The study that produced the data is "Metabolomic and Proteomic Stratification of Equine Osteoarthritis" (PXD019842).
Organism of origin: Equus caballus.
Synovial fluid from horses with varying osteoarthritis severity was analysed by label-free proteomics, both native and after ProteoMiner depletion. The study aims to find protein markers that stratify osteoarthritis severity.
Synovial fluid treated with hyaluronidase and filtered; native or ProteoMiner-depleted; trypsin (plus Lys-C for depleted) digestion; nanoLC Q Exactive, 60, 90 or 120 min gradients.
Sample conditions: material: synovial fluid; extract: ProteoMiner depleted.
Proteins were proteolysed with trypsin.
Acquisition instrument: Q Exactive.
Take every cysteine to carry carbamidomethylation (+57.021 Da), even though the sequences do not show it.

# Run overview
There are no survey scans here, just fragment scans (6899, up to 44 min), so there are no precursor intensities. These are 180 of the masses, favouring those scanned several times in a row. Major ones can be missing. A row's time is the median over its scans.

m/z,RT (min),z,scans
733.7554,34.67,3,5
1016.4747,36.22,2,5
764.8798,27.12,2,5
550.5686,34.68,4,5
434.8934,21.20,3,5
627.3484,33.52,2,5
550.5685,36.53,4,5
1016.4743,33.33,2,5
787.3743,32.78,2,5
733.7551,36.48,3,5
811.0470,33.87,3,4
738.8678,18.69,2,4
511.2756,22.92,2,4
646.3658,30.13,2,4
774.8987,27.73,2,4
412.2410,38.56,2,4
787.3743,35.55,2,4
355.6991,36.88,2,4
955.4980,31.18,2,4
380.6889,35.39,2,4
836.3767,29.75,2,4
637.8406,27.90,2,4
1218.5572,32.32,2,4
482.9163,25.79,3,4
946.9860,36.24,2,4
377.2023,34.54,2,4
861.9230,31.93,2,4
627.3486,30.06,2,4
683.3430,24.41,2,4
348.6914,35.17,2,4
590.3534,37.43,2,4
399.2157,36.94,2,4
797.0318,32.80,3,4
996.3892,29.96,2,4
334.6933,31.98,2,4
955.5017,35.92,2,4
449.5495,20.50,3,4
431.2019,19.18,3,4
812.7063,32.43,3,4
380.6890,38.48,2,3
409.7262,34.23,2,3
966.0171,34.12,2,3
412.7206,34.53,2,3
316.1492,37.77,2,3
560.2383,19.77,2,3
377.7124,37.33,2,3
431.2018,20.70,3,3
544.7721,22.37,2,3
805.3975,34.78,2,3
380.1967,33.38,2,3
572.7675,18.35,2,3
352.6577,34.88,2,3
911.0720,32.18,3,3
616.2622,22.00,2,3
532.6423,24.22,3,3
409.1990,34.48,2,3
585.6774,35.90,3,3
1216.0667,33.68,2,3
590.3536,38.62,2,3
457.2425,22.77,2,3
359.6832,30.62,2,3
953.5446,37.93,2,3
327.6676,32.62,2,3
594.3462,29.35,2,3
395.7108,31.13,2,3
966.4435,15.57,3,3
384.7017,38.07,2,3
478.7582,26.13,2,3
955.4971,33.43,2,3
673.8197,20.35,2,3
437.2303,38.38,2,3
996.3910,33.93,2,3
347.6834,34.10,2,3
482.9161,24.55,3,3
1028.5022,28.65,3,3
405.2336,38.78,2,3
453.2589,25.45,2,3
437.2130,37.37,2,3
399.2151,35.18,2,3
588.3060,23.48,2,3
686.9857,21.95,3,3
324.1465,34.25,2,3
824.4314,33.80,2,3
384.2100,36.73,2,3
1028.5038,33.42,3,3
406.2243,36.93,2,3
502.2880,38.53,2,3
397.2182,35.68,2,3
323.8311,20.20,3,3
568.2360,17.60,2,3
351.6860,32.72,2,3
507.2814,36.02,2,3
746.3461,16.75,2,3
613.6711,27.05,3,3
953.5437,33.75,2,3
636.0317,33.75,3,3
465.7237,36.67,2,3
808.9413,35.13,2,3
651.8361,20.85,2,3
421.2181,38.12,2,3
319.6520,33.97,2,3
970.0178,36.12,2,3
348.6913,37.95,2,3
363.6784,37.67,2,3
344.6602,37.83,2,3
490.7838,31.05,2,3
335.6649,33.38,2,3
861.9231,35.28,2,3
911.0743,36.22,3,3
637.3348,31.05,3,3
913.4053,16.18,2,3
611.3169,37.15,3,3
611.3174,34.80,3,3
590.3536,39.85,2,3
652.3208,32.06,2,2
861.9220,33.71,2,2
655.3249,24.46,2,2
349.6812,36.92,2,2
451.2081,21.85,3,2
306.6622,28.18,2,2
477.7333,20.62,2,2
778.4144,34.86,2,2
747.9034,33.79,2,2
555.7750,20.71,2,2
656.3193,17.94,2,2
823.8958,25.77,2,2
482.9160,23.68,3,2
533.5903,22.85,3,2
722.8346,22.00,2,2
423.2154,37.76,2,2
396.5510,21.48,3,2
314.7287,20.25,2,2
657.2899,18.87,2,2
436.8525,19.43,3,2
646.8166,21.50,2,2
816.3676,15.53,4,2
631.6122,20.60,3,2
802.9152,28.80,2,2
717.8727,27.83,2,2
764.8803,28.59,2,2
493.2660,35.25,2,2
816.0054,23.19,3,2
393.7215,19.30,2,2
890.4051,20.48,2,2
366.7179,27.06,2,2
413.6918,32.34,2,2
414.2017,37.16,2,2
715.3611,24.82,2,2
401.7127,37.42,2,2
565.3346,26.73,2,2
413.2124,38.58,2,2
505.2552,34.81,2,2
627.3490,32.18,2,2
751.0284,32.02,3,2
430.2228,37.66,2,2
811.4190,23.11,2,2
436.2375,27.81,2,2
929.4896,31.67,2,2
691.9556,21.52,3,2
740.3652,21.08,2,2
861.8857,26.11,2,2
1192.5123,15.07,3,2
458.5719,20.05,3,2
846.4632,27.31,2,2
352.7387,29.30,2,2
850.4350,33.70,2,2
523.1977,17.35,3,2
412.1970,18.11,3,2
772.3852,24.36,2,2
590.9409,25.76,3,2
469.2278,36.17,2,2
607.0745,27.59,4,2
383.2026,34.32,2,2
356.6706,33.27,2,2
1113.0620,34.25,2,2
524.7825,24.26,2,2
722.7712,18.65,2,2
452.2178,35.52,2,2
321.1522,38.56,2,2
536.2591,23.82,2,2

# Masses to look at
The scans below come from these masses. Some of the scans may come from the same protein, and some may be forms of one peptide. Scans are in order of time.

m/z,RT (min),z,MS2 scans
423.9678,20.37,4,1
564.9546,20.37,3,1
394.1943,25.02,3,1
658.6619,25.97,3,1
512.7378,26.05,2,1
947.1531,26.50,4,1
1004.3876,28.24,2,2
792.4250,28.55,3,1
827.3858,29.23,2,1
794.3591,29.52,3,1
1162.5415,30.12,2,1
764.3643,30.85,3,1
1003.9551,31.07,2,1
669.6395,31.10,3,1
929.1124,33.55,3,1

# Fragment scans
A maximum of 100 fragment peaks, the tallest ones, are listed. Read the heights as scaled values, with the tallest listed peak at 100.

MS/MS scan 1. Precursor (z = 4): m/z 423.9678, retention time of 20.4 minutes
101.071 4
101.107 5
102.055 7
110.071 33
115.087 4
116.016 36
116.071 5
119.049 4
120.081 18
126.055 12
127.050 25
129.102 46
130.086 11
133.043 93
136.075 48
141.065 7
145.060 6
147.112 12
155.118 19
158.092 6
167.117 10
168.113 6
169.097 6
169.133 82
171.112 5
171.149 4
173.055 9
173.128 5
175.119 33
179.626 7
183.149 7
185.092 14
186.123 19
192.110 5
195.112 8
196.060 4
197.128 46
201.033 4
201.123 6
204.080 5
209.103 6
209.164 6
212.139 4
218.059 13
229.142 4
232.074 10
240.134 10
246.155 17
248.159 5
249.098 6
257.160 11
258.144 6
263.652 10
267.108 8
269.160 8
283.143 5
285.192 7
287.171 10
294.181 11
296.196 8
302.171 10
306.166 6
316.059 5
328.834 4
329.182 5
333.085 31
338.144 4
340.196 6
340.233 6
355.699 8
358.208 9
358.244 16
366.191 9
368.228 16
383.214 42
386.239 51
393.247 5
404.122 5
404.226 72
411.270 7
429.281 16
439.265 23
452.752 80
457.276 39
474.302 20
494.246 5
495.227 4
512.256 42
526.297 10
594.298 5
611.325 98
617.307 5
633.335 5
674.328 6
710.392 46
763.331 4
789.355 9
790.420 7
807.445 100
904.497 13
Ion assignments:
ion	m/z
y1 +R	175.12
y2 +A	246.16
y3 +H	383.21
y3(2+)	192.11
y4 +E	512.26
y5 +V	611.33
y5(2+)	306.17
y6 +V	710.39
y6(2+)	355.70
y7 +P	807.45
y7(2+)	404.23
y8 +P	904.50
y8(2+)	452.75
y8(3+)	302.17
b2 +KG	186.12
b3 +T	287.17
b4 +V	386.24
b5 +A	457.28
b5(2+)	229.14
b6 +C	617.31
b7 +G	674.33
b8 +D	789.36
y1-NH3	158.09
y3-NH3	366.19
y4-H2O	494.25
y4-NH3	495.23
y5-NH3	594.30
y7-NH3	790.42
b2-H2O	168.11
b2-NH3	169.10
b3-H2O	269.16
b4-H2O	368.23
b5-H2O	439.27
a1	101.11
a4	358.24
a5	429.28
int GD-CO	145.06
int PP-CO	167.12
int PV-CO	169.13
int VA	171.11
int GD	173.06
int TV-CO	173.13
int PP	195.11
int PV	197.13
int TV	201.12
int AC-CO	204.08
int HA	209.10
int CG	218.06
int AC	232.07
int GTV-H2O	240.13
int EH-H2O	249.10
int GTV	258.14
int EH	267.11
int PPV	294.18
int PVV	296.20
int GTVA	329.18
int CGD	333.09
int EHA	338.14
int PPVV	393.25
int ACGD	404.12
int PVVEHA	633.34
immonium E	102.06
immonium H	110.07
immonium C(cam)	133.04
Leading candidate: KGTVACGDPPVVEHAR, probability 99%

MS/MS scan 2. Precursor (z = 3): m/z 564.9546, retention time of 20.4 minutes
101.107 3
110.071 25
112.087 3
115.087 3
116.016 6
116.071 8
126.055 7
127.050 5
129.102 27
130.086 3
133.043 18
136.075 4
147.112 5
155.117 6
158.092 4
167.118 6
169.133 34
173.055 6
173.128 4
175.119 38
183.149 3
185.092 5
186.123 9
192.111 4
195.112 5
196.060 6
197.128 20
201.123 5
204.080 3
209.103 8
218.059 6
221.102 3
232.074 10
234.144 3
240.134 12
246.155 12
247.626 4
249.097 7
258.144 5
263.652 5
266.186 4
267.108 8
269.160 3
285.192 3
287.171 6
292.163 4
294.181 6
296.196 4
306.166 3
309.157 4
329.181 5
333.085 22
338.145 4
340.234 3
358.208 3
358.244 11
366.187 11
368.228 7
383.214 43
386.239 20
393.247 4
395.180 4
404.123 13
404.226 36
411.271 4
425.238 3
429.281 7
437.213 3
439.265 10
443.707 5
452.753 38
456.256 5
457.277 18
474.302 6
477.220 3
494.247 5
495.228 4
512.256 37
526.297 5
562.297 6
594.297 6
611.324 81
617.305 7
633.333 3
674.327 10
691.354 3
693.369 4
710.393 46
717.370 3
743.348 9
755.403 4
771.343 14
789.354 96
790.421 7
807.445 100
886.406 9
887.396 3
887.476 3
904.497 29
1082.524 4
Same neutral mass as scan 1, in a different charge state and at about the same time. The peaks in common include that scan's y4, y5, y5(2+), y6, y7, y7(2+), y8 and y8(2+).
Ion assignments:
ion	m/z
y1 +R	175.12
y2 +A	246.16
y3 +H	383.21
y3(2+)	192.11
y4 +E	512.26
y5 +V	611.32
y5(2+)	306.17
y6 +V	710.39
y7 +P	807.45
y7(2+)	404.23
y8 +P	904.50
y8(2+)	452.75
b2 +KG	186.12
b3 +T	287.17
b4 +V	386.24
b5 +A	457.28
b6 +C	617.31
b6(2+)	309.16
b7 +G	674.33
b8 +D	789.35
b8(2+)	395.18
b9 +P	886.41
b9(2+)	443.71
b11 +PV	1082.52
y1-NH3	158.09
y3-NH3	366.19
y4-H2O	494.25
y4-NH3	495.23
y4-H2O(2+)	247.63
y5-NH3	594.30
y6-NH3	693.37
y7-NH3	790.42
y8-NH3	887.48
b3-H2O	269.16
b4-H2O	368.23
b5-H2O	439.27
b8-H2O	771.34
a1	101.11
a4	358.24
a5	429.28
int PP-CO	167.12
int PV-CO	169.13
int GD	173.06
int TV-CO	173.13
int PP	195.11
int PV	197.13
int TV	201.12
int AC-CO	204.08
int HA	209.10
int CG	218.06
int AC	232.07
int GTV-H2O	240.13
int EH-H2O	249.10
int GTV	258.14
int EH	267.11
int PPV	294.18
int PVV	296.20
int GTVA	329.18
int CGD	333.09
int EHA	338.15
int PPVV	393.25
int ACGD	404.12
int PVVE	425.24
int VEHA	437.21
int PVVEH	562.30
int PVVEHA	633.33
immonium H	110.07
immonium R-NH3	112.09
immonium C(cam)	133.04
Leading candidate: KGTVACGDPPVVEHAR, probability 99%

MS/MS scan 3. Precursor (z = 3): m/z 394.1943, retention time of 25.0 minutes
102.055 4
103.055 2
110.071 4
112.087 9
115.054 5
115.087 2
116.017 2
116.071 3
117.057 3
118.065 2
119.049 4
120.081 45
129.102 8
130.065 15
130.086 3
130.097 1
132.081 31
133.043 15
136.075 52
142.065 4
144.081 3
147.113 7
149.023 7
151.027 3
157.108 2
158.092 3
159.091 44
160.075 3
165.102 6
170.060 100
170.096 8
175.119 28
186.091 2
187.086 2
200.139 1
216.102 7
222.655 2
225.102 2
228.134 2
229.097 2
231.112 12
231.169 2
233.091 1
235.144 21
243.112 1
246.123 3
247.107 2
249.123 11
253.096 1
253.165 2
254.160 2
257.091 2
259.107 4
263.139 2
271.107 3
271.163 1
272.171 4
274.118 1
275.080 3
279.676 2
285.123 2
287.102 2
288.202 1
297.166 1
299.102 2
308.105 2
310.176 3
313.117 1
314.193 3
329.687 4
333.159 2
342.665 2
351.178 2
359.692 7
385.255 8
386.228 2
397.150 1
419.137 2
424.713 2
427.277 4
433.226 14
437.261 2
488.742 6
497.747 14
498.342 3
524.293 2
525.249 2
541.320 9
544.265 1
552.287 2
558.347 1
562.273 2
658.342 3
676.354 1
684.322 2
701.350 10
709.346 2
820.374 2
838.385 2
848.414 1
Ion assignments:
ion	m/z
y1 +R	175.12
y3(2+) +LR	222.66
y4 +N	558.35
y4(2+)	279.68
y5(2+) +C	359.69
y6(2+) +F	433.23
y7(2+) +E	497.75
y1-H2O	157.11
y1-NH3	158.09
y2-NH3	314.19
y3-NH3	427.28
y4-NH3	541.32
y4-NH3(2+)	271.16
y5-NH3	701.35
y5-NH3(2+)	351.18
y6-NH3	848.41
y6-NH3(2+)	424.71
y7-H2O(2+)	488.74
int CNLR	544.27
immonium E	102.06
immonium R-NH3	112.09
immonium F	120.08
immonium C(cam)	133.04
immonium W	159.09
Leading candidate: WEFCNLRR, probability 99%

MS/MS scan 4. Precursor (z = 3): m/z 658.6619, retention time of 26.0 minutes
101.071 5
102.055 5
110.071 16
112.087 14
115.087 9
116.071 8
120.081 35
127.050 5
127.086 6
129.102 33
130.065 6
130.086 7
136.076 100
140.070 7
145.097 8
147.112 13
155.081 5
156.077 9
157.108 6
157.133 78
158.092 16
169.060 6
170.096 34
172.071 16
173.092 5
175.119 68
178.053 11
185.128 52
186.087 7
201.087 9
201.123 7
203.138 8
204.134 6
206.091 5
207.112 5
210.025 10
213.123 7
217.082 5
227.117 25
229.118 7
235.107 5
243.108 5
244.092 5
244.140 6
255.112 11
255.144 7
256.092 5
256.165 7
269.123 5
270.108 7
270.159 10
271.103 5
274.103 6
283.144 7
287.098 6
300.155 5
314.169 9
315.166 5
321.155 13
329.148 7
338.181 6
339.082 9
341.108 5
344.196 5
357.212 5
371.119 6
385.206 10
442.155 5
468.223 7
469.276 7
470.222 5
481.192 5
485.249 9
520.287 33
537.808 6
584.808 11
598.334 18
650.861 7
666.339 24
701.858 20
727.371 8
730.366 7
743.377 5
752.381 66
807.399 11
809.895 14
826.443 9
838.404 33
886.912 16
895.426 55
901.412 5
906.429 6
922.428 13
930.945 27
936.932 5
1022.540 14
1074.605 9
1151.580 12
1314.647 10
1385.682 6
Ion assignments:
ion	m/z
y1 +R	175.12
y2 +Y	338.18
y3 +F	485.25
y4 +I	598.33
y5 +E	727.37
y6 +V	826.44
y8(2+) +GR	520.29
y9(2+) +E	584.81
y10(2+) +Y	666.34
y11(2+) +A	701.86
y12(2+) +T	752.38
y13(2+) +D	809.90
y14(2+) +G	838.40
y15(2+) +N	895.43
y16(2+) +A	930.95
b2 +LA	185.13
y1-H2O	157.11
y1-NH3	158.09
y2-NH3	321.16
y3-NH3	468.22
y8-NH3	1022.54
y9-NH3	1151.58
y10-NH3	1314.65
y11-NH3	1385.68
y12-H2O(2+)	743.38
y15-NH3(2+)	886.91
y16-NH3(2+)	922.43
a2	157.13
int TA-CO	145.10
int TA-H2O	155.08
int NG	172.07
int TA	173.09
int AN	186.09
int VE-CO	201.12
int AY-CO	207.11
int DT	217.08
int VE	229.12
int AY	235.11
int ANG	243.11
int GDT-H2O	256.09
int GDT	274.10
int NGD	287.10
immonium E	102.06
immonium R-NH3	112.09
immonium F	120.08
immonium Y	136.08
Leading candidate: LANGDTAYEGRVEIFYR, probability 99%

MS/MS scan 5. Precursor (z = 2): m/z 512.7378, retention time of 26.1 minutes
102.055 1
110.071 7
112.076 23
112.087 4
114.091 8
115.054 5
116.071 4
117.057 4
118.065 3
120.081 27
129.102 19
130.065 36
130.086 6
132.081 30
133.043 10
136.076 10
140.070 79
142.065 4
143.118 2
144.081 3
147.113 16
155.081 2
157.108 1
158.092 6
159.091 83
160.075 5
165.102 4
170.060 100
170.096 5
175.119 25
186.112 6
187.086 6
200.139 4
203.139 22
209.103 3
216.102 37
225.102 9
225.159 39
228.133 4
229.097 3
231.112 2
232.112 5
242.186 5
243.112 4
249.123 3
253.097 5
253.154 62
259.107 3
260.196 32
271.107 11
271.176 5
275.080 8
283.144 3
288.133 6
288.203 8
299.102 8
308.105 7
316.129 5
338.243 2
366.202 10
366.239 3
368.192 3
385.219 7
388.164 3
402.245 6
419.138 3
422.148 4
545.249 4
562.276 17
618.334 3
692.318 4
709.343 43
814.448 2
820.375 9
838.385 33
Ion assignments:
ion	m/z
y1 +R	175.12
y2 +L	288.20
y3 +N	402.25
y4 +C	562.28
y5 +F	709.34
y6 +E	838.39
b2 +WE	316.13
y1-H2O	157.11
y1-NH3	158.09
y2-NH3	271.18
y3-NH3	385.22
y4-NH3	545.25
y5-NH3	692.32
y6-H2O	820.38
a2	288.13
int CNL	388.16
int FCN	422.15
immonium E	102.06
immonium R-NH3	112.09
immonium F	120.08
immonium C(cam)	133.04
immonium W	159.09
Leading candidate: WEFCNLR, probability 99%

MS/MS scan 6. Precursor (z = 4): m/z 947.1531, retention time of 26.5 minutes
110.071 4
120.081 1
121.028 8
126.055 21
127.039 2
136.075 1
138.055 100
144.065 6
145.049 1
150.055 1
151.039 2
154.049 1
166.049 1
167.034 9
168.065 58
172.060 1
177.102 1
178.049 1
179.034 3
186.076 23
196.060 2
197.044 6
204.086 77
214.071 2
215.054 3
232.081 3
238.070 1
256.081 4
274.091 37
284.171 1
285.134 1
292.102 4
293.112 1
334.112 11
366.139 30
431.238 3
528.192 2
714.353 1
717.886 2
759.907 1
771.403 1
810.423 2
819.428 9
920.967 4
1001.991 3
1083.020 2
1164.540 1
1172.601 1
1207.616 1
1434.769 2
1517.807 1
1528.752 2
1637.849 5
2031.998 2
Ion assignments: no assignments
Leading candidate: no reliable match

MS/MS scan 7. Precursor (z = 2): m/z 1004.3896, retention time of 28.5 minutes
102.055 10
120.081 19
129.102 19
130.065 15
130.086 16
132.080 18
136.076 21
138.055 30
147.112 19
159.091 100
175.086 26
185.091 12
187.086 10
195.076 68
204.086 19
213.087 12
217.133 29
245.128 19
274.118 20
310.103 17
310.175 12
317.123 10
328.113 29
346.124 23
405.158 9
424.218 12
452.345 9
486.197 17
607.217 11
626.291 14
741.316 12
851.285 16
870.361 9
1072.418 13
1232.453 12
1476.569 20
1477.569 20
Ion assignments:
ion	m/z
y1 +K	147.11
y2 +Y	310.18
y3 +N	424.22
y4 +W(ox)	626.29
y5 +D	741.32
y6 +E	870.36
y8 +SD	1072.42
y9 +C	1232.45
y11 +PF	1476.57
b3 +ETD	346.12
y1-H2O	129.10
y1-NH3	130.09
b2-H2O	213.09
b3-H2O	328.11
a1	102.06
int PF-CO	217.13
int PF	245.13
int W(ox)N	317.12
int PFC	405.16
int PFCSD	607.22
immonium F	120.08
immonium Y	136.08
immonium W	159.09
y11 M+1	1477.57
Leading candidate: ETDWPFCSDEDW(ox)NYK, probability 90%

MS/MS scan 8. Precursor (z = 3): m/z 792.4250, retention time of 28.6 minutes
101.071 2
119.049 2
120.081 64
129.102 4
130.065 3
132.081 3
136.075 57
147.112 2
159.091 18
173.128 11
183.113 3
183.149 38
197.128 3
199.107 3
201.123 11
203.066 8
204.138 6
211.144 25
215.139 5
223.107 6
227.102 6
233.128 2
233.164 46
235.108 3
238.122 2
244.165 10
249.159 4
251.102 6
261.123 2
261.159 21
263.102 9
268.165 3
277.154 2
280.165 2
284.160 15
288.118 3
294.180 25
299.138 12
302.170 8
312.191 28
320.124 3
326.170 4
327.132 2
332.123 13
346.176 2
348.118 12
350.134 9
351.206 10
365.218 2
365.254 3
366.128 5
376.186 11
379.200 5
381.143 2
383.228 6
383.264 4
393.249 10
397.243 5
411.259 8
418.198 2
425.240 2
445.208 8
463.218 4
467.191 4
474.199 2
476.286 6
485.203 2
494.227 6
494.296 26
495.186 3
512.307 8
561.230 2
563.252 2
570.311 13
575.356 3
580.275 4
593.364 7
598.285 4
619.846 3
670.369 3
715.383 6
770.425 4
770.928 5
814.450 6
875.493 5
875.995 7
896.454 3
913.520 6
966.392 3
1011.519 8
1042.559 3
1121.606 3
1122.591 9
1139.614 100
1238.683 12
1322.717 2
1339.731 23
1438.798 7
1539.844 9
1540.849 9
Ion assignments:
ion	m/z
y1 +K	147.11
y2 +P	244.17
y6	715.38
y7 +V	814.45
y8 +V	913.52
y9 +E	1042.56
y10 +P	1139.61
y10(2+)	570.31
y11 +V	1238.68
y11(2+)	619.85
y12 +T	1339.73
y12(2+)	670.37
y13 +V	1438.80
y14 +T	1539.84
y14(2+)	770.43
y16(2+) +PI	875.49
b2 +LF	261.16
b3 +D	376.19
b4 +S	463.22
y1-H2O	129.10
y10-H2O	1121.61
y10-NH3	1122.59
b4-H2O	445.21
a2	233.16
int TV-CO	173.13
int TV-H2O	183.11
int PI-CO	183.15
int VP	197.13
int PE-CO	199.11
int TV	201.12
int DS	203.07
int PI	211.14
int IT	215.14
int SY-CO	223.11
int PE	227.10
int YP-CO	233.13
int FD-CO	235.11
int SY	251.10
int YP	261.12
int FD	263.10
int TVT-H2O	284.16
int PIT-H2O	294.18
int TVT	302.17
int PIT	312.19
int VPE	326.17
int FDS-H2O	332.12
int DSY-H2O	348.12
int FDS	350.13
int DSY	366.13
int VTVP	397.24
int PITV	411.26
int VPEV	425.24
int PITVT	512.31
immonium F	120.08
immonium Y	136.08
y14(2+) M+1	770.93
y16(2+) M+1	876.00
y14 M+1	1540.85
Leading candidate: LFDSYPITVTVPEVVSRNNPK, probability 99%

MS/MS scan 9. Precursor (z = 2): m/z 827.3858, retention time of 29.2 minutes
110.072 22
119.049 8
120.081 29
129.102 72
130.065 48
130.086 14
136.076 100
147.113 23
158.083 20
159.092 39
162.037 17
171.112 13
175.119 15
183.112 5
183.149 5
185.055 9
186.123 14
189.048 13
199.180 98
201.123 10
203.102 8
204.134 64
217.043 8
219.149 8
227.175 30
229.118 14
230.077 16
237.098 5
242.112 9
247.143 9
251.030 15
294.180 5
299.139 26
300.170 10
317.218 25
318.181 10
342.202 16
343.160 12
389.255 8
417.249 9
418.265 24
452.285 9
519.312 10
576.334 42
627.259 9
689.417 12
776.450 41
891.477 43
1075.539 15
Ion assignments: no assignments
Leading candidate: unknown

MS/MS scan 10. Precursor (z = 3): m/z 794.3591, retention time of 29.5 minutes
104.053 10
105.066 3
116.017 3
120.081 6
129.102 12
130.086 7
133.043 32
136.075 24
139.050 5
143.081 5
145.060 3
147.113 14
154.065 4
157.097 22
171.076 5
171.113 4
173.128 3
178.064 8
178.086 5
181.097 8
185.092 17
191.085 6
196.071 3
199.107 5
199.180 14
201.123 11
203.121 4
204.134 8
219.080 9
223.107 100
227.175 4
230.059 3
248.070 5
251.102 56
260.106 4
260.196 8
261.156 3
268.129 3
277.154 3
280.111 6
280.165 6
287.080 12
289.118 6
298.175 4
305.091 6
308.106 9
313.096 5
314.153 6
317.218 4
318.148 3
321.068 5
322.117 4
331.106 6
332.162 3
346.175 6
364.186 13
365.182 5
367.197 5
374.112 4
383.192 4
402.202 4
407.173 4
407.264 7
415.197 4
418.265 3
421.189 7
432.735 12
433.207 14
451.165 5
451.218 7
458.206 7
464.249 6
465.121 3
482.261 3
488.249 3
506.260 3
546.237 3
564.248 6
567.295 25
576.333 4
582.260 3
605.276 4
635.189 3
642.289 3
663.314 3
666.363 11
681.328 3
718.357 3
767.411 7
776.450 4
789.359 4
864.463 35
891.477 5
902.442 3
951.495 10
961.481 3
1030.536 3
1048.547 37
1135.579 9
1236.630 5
Ion assignments:
ion	m/z
y1 +K	147.11
y2 +L	260.20
y3 +F	407.26
y3(2+)	204.13
y4 +C	567.30
y5 +V	666.36
y6 +T	767.41
y7 +P	864.46
y7(2+)	432.74
y8 +S	951.50
y9 +P	1048.55
y10 +S	1135.58
y11 +T	1236.63
b2 +SY	251.10
b3 +L	364.19
b4 +S	451.22
b5 +M	582.26
b6 +V	681.33
y1-H2O	129.10
y1-NH3	130.09
y9-H2O	1030.54
b3-H2O	346.18
b4-H2O	433.21
b5-H2O	564.25
b6-H2O	663.31
a2	223.11
int GS	145.06
int VG	157.10
int PT-CO	171.11
int LS-CO	173.13
int PT-H2O	181.10
int SP	185.09
int SM-CO	191.09
int PT	199.11
int LS	201.12
int SM	219.08
int SC-H2O	230.06
int SC	248.07
int VC	260.11
int YL	277.15
int CF-CO	280.11
int PTV-H2O	280.17
int GSC-H2O	287.08
int PTV	298.18
int GSC	305.09
int CF	308.11
int LSM-H2O	314.15
int SMV	318.15
int CC	321.07
int LSM	332.16
int PSPT	383.19
int VCF	407.17
int CFL	421.19
int PTVC	458.21
int GSCC	465.12
int PSPTV	482.26
int PTVCF	605.28
int PSPTVC	642.29
int PTVCFL	718.36
immonium M	104.05
immonium F	120.08
immonium C(cam)	133.04
immonium Y	136.08
Leading candidate: SYLSMVGSCCTSPSPTVCFLK, probability 99%

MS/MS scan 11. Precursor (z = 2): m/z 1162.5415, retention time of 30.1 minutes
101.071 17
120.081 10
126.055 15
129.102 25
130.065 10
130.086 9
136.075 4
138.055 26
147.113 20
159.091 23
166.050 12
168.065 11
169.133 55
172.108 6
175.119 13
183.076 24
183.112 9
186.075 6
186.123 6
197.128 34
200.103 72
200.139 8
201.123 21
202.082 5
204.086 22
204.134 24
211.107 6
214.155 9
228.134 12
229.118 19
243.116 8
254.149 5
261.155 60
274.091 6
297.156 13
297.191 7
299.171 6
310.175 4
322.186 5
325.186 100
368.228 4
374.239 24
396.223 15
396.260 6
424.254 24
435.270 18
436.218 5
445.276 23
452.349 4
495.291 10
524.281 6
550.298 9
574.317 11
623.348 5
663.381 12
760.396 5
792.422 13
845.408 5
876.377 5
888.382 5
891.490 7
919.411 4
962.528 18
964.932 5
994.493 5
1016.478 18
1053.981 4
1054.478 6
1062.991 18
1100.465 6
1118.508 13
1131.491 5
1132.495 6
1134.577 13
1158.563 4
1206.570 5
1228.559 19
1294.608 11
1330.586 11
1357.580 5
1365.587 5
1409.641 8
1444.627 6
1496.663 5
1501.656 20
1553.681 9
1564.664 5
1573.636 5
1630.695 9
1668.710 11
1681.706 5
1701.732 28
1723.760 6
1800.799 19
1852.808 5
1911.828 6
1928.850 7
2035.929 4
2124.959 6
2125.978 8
Ion assignments:
ion	m/z
y1 +K	147.11
y2 +G	204.13
y3 +G	261.16
y4 +L	374.24
y5 +A	445.28
y6 +E	574.32
y7 +W	760.40
y9 +SF	994.49
y11 +PD(na)	1228.56
y13 +SE	1444.63
y14 +G	1501.66
y15 +E	1630.70
y16 +A	1701.73
y17 +V	1800.80
y18 +Q	1928.85
y18(2+)	964.93
y20 +PV	2124.96
y20(2+)	1062.99
b2 +AQ	200.10
b3 +P	297.16
b4 +V	396.22
b5 +Q	524.28
b6 +V	623.35
b13	1330.59
y1-H2O	129.10
y1-NH3	130.09
y2-H2O	186.12
y18-NH3	1911.83
y20-H2O(2+)	1053.98
y20-NH3(2+)	1054.48
y21-NH3(2+)	1118.51
b2-NH3	183.08
a2	172.11
a4	368.23
int PV-CO	169.13
int PV	197.13
int VQ-CO	200.14
int VQ	228.13
int QVA	299.17
int QPV	325.19
int PVQV	424.25
int PVQVA	495.29
immonium Q	101.07
immonium F	120.08
immonium W	159.09
y20 M+1	2125.98
Leading candidate: AQPVQVAEGSEPDSFWEALGGK + a sodium ion in place of a proton (+21.982 Da) (site open), probability 90%

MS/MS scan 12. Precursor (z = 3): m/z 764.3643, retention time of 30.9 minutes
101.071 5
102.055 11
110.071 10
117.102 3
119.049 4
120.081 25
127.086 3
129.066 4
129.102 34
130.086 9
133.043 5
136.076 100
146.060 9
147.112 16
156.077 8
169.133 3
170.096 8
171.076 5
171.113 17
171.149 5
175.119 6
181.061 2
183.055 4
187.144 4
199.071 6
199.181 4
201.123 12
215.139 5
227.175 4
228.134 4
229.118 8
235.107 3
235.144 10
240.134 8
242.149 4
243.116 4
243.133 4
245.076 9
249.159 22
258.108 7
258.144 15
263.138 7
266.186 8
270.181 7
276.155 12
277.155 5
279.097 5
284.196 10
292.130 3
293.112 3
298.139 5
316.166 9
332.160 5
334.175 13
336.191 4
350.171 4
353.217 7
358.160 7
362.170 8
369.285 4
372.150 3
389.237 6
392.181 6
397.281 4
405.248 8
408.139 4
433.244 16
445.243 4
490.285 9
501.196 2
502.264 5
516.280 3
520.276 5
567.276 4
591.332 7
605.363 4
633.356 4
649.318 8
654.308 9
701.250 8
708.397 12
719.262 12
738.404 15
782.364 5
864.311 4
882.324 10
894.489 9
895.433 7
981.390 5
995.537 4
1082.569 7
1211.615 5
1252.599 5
Ion assignments:
ion	m/z
y1 +K	147.11
y2 +E	276.16
y3 +L	389.24
y4 +T	490.29
y5 +T	591.33
y6 +F	738.40
y8 +GV	894.49
y9 +T	995.54
y10 +S	1082.57
y11 +E	1211.62
b7	719.26
b8 +Y	882.32
b9 +V	981.39
y1-H2O	129.10
y1-NH3	130.09
y2-H2O	258.14
b7-H2O	701.25
b8-H2O	864.31
int GAE	258.11
int FTT-H2O	332.16
int FTT	350.17
int EYV	392.18
immonium E	102.06
immonium F	120.08
immonium Y	136.08
Leading candidate: W(diox)GDAGAEYVVESTGVFTTLEK, probability 80%

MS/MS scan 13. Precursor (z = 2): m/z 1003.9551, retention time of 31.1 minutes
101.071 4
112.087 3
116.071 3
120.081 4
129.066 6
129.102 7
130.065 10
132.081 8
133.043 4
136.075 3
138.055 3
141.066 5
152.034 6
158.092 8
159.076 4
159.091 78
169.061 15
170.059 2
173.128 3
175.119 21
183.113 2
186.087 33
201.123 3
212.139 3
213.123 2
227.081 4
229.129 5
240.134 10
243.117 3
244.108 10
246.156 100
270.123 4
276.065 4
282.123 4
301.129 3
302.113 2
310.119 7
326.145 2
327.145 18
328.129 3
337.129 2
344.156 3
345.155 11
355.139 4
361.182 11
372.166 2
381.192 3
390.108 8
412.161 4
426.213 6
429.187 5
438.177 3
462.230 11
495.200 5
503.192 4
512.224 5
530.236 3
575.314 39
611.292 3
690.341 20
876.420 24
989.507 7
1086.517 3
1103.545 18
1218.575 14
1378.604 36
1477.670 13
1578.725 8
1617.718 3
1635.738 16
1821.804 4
Ion assignments:
ion	m/z
y1 +R	175.12
y2 +A	246.16
y3 +D	361.18
y4 +T	462.23
y5 +L	575.31
y6 +D	690.34
y7 +W	876.42
y8 +L	989.51
y9 +N	1103.55
y10 +D	1218.58
y11 +C	1378.60
y12 +V	1477.67
y13 +T	1578.73
y14 +G	1635.74
y15 +W	1821.80
b2 +GQ	186.09
b3 +W	372.17
b4 +G	429.19
b5 +T	530.24
y2-NH3	229.13
y3-NH3	344.16
y9-NH3	1086.52
y14-H2O	1617.72
b2-NH3	169.06
b3-NH3	355.14
b4-NH3	412.16
b5-H2O	512.22
b6-H2O	611.29
a2	158.09
int GT-H2O	141.07
int GT	159.08
int TV-CO	173.13
int TV-H2O	183.11
int TV	201.12
int WG	244.11
int CD	276.07
int WD	302.11
int WGT-H2O	327.15
int WGT	345.16
int CDN	390.11
int CDNL	503.19
immonium Q	101.07
immonium R-NH3	112.09
immonium C(cam)	133.04
immonium W	159.09
Leading candidate: GQWGTVCDNLWDLTDAR, probability 99%

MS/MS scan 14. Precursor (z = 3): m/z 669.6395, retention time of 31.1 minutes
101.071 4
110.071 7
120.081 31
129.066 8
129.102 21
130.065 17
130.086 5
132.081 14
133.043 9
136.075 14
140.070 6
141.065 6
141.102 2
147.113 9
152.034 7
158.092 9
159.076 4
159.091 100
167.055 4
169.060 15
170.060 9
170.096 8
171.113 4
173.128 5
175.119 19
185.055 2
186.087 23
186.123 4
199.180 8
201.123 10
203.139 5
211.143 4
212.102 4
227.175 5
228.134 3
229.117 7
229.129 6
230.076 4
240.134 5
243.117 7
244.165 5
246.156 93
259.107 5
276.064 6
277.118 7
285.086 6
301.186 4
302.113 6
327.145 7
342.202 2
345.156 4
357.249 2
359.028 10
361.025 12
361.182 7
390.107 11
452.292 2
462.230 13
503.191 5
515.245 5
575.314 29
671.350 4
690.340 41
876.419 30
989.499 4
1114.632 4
Same neutral mass as scan 13, at another charge and at about the same time. Shared peaks include scan 13's y1, y2, y3, y4, y5, y6, y7 and y8.
Ion assignments:
ion	m/z
y1 +R	175.12
y2 +A	246.16
y3 +D	361.18
y4 +T	462.23
y5 +L	575.31
y6 +D	690.34
y7 +W	876.42
y8 +L	989.50
b2 +GQ	186.09
y2-NH3	229.13
b2-NH3	169.06
a2	158.09
int GT-H2O	141.07
int GT	159.08
int TV-CO	173.13
int TV	201.12
int NL	228.13
int DL	229.12
int DN	230.08
int CD	276.06
int WD	302.11
int WGT-H2O	327.15
int WGT	345.16
int CDN	390.11
int CDNL	503.19
immonium Q	101.07
immonium C(cam)	133.04
immonium W	159.09
Leading candidate: GQWGTVCDNLWDLTDAR, probability 99%

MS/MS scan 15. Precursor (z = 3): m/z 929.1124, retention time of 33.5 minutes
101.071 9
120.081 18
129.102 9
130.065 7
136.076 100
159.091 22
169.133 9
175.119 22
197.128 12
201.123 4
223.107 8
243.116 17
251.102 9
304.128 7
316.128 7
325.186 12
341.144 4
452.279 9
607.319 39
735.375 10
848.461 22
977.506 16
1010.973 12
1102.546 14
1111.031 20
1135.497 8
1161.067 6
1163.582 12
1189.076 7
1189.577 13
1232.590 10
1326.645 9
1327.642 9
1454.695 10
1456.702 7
Ion assignments: no assignments
Leading candidate: unknown

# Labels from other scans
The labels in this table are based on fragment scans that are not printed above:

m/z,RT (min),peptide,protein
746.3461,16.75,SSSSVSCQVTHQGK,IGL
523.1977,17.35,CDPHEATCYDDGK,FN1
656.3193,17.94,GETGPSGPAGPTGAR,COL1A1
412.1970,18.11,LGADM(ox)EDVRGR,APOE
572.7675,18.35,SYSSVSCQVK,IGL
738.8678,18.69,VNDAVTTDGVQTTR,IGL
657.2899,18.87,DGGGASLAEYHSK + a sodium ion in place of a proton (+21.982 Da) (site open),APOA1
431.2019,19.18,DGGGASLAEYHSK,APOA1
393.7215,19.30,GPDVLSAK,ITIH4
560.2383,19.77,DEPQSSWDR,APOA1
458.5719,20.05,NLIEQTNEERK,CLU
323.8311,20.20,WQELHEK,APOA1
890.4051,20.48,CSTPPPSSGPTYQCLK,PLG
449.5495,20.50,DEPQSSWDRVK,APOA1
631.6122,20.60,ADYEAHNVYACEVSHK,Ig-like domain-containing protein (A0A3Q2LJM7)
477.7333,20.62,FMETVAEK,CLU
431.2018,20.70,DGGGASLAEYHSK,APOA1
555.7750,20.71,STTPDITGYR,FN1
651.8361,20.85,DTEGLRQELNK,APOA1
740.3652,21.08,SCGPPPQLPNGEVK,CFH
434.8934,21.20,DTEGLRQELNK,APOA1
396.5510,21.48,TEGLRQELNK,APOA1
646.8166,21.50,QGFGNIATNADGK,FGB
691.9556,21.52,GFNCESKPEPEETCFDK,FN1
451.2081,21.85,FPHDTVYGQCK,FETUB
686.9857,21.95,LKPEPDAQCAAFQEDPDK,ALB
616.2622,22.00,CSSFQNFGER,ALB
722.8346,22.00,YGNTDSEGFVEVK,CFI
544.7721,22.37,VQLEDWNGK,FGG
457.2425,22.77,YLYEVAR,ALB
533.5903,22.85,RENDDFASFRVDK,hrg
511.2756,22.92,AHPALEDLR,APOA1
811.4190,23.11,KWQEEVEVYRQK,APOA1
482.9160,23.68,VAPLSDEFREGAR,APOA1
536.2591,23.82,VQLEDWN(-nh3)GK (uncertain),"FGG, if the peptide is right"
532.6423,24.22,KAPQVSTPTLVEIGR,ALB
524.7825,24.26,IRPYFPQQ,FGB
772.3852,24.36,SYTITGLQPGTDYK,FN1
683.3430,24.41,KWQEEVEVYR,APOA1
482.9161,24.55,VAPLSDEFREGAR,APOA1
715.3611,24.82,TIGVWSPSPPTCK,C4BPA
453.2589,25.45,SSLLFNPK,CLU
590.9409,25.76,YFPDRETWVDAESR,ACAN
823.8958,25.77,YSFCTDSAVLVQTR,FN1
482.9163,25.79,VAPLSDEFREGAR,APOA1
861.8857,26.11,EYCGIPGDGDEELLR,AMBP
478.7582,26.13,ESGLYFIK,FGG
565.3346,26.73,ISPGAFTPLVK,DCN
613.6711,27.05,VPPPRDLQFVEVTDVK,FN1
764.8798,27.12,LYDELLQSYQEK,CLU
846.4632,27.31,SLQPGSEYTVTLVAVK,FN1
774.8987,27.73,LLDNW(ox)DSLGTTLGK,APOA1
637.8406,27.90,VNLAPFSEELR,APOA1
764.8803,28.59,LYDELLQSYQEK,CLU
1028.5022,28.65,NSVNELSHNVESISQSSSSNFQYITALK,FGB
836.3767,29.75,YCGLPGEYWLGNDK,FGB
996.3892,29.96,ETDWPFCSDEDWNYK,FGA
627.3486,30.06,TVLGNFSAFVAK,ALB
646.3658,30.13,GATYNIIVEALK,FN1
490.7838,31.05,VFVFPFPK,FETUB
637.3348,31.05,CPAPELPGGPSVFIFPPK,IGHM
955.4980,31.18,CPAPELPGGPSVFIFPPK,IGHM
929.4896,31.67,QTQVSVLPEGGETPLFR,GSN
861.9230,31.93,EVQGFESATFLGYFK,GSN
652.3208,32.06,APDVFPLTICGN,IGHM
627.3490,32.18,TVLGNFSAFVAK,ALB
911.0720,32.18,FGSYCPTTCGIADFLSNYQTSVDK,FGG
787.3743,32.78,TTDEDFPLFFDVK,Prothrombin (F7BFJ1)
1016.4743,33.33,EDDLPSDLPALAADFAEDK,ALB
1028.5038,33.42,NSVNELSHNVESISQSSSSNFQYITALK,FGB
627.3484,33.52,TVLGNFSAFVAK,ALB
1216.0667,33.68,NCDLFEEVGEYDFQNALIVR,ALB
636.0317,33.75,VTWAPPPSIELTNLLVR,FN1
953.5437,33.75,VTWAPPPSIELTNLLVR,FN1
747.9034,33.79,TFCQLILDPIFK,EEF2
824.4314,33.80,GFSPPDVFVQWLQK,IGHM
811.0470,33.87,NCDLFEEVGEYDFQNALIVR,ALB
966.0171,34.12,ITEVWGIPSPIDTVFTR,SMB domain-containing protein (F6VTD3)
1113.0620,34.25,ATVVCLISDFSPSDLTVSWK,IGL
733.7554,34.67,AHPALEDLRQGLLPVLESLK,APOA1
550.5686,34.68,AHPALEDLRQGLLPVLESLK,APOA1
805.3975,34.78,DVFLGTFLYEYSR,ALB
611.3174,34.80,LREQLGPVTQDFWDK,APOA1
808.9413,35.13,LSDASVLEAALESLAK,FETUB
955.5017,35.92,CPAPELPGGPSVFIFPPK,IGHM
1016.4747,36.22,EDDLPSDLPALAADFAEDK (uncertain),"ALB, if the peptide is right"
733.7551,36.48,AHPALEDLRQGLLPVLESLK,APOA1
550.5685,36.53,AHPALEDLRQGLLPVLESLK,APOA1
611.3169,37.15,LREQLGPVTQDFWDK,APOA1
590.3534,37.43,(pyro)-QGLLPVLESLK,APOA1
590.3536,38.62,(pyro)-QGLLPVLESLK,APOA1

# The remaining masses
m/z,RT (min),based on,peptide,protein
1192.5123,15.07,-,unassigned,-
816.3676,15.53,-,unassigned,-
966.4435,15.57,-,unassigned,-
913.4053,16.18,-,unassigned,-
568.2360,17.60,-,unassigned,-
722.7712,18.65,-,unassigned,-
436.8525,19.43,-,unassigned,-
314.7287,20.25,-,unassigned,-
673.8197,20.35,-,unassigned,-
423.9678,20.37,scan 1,KGTVACGDPPVVEHAR,ACAN
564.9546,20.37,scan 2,KGTVACGDPPVVEHAR,ACAN
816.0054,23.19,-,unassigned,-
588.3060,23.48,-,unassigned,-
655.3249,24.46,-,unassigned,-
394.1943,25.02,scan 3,WEFCNLRR,PLG
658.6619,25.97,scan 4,LANGDTAYEGRVEIFYR,LGALS3BP
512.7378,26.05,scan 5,WEFCNLR,PLG
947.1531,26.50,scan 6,unassigned,-
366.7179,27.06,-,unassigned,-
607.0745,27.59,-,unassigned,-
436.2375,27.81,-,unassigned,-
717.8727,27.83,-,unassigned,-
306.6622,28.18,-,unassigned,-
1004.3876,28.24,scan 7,ETDWPFCSDEDW(ox)NYK,FGA
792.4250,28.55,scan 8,LFDSYPITVTVPEVVSRNNPK,CLU
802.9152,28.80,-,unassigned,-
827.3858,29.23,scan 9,unassigned,-
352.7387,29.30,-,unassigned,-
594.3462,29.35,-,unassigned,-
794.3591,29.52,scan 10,SYLSMVGSCCTSPSPTVCFLK,Vitamin D-binding protein (F6T0P6)
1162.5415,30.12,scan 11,AQPVQVAEGSEPDSFWEALGGK + a sodium ion in place of a proton (+21.982 Da) (site open),GSN
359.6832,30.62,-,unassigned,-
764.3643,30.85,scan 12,W(diox)GDAGAEYVVESTGVFTTLEK (uncertain),"GAPDH, if the peptide is right"
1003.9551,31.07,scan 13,GQWGTVCDNLWDLTDAR,LGALS3BP
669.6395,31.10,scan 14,GQWGTVCDNLWDLTDAR,LGALS3BP
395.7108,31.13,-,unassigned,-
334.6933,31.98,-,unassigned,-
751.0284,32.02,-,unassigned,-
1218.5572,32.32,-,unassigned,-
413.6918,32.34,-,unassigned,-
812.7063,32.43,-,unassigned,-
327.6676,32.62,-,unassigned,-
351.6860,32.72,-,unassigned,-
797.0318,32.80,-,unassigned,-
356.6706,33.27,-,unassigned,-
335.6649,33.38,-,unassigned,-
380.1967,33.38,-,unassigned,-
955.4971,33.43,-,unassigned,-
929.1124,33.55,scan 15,unassigned,-
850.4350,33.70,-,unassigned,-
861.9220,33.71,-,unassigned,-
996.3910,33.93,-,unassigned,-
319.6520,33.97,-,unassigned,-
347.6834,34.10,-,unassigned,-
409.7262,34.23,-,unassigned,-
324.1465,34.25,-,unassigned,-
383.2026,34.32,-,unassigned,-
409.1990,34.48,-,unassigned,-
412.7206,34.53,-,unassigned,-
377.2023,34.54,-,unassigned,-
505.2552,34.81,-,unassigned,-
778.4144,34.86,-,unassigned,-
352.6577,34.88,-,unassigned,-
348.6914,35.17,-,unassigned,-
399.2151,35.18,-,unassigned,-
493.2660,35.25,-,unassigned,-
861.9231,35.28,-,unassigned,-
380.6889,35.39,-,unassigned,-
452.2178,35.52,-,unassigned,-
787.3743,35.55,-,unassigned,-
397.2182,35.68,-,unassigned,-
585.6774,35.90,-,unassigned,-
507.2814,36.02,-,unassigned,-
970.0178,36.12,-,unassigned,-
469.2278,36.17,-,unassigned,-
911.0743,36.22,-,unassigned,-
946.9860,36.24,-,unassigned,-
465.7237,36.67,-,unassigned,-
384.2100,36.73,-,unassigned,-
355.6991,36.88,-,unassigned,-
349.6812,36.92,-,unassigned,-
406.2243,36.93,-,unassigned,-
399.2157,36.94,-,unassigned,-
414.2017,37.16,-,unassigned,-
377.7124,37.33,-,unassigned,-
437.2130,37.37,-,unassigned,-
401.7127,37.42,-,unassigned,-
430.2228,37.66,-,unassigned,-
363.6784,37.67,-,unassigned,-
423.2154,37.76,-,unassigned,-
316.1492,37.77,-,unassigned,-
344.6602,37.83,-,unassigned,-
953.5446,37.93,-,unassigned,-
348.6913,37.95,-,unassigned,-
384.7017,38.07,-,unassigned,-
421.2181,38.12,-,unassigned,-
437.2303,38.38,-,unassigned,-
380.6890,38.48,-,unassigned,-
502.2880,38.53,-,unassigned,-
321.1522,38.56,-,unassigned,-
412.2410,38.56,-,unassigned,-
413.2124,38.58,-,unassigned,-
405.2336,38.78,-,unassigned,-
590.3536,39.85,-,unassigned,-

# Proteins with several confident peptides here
- Scans 3 and 5: 2 peptides of Plasminogen (PLG, A0A9L0SQ87). These scans cover residues 513-520 of its 878 residues.
- Scans 4, 13 and 14: 2 peptides of Galectin-3-binding protein (LGALS3BP, A0A3Q2I8H8). These scans cover residues 26-59 of its 567 residues.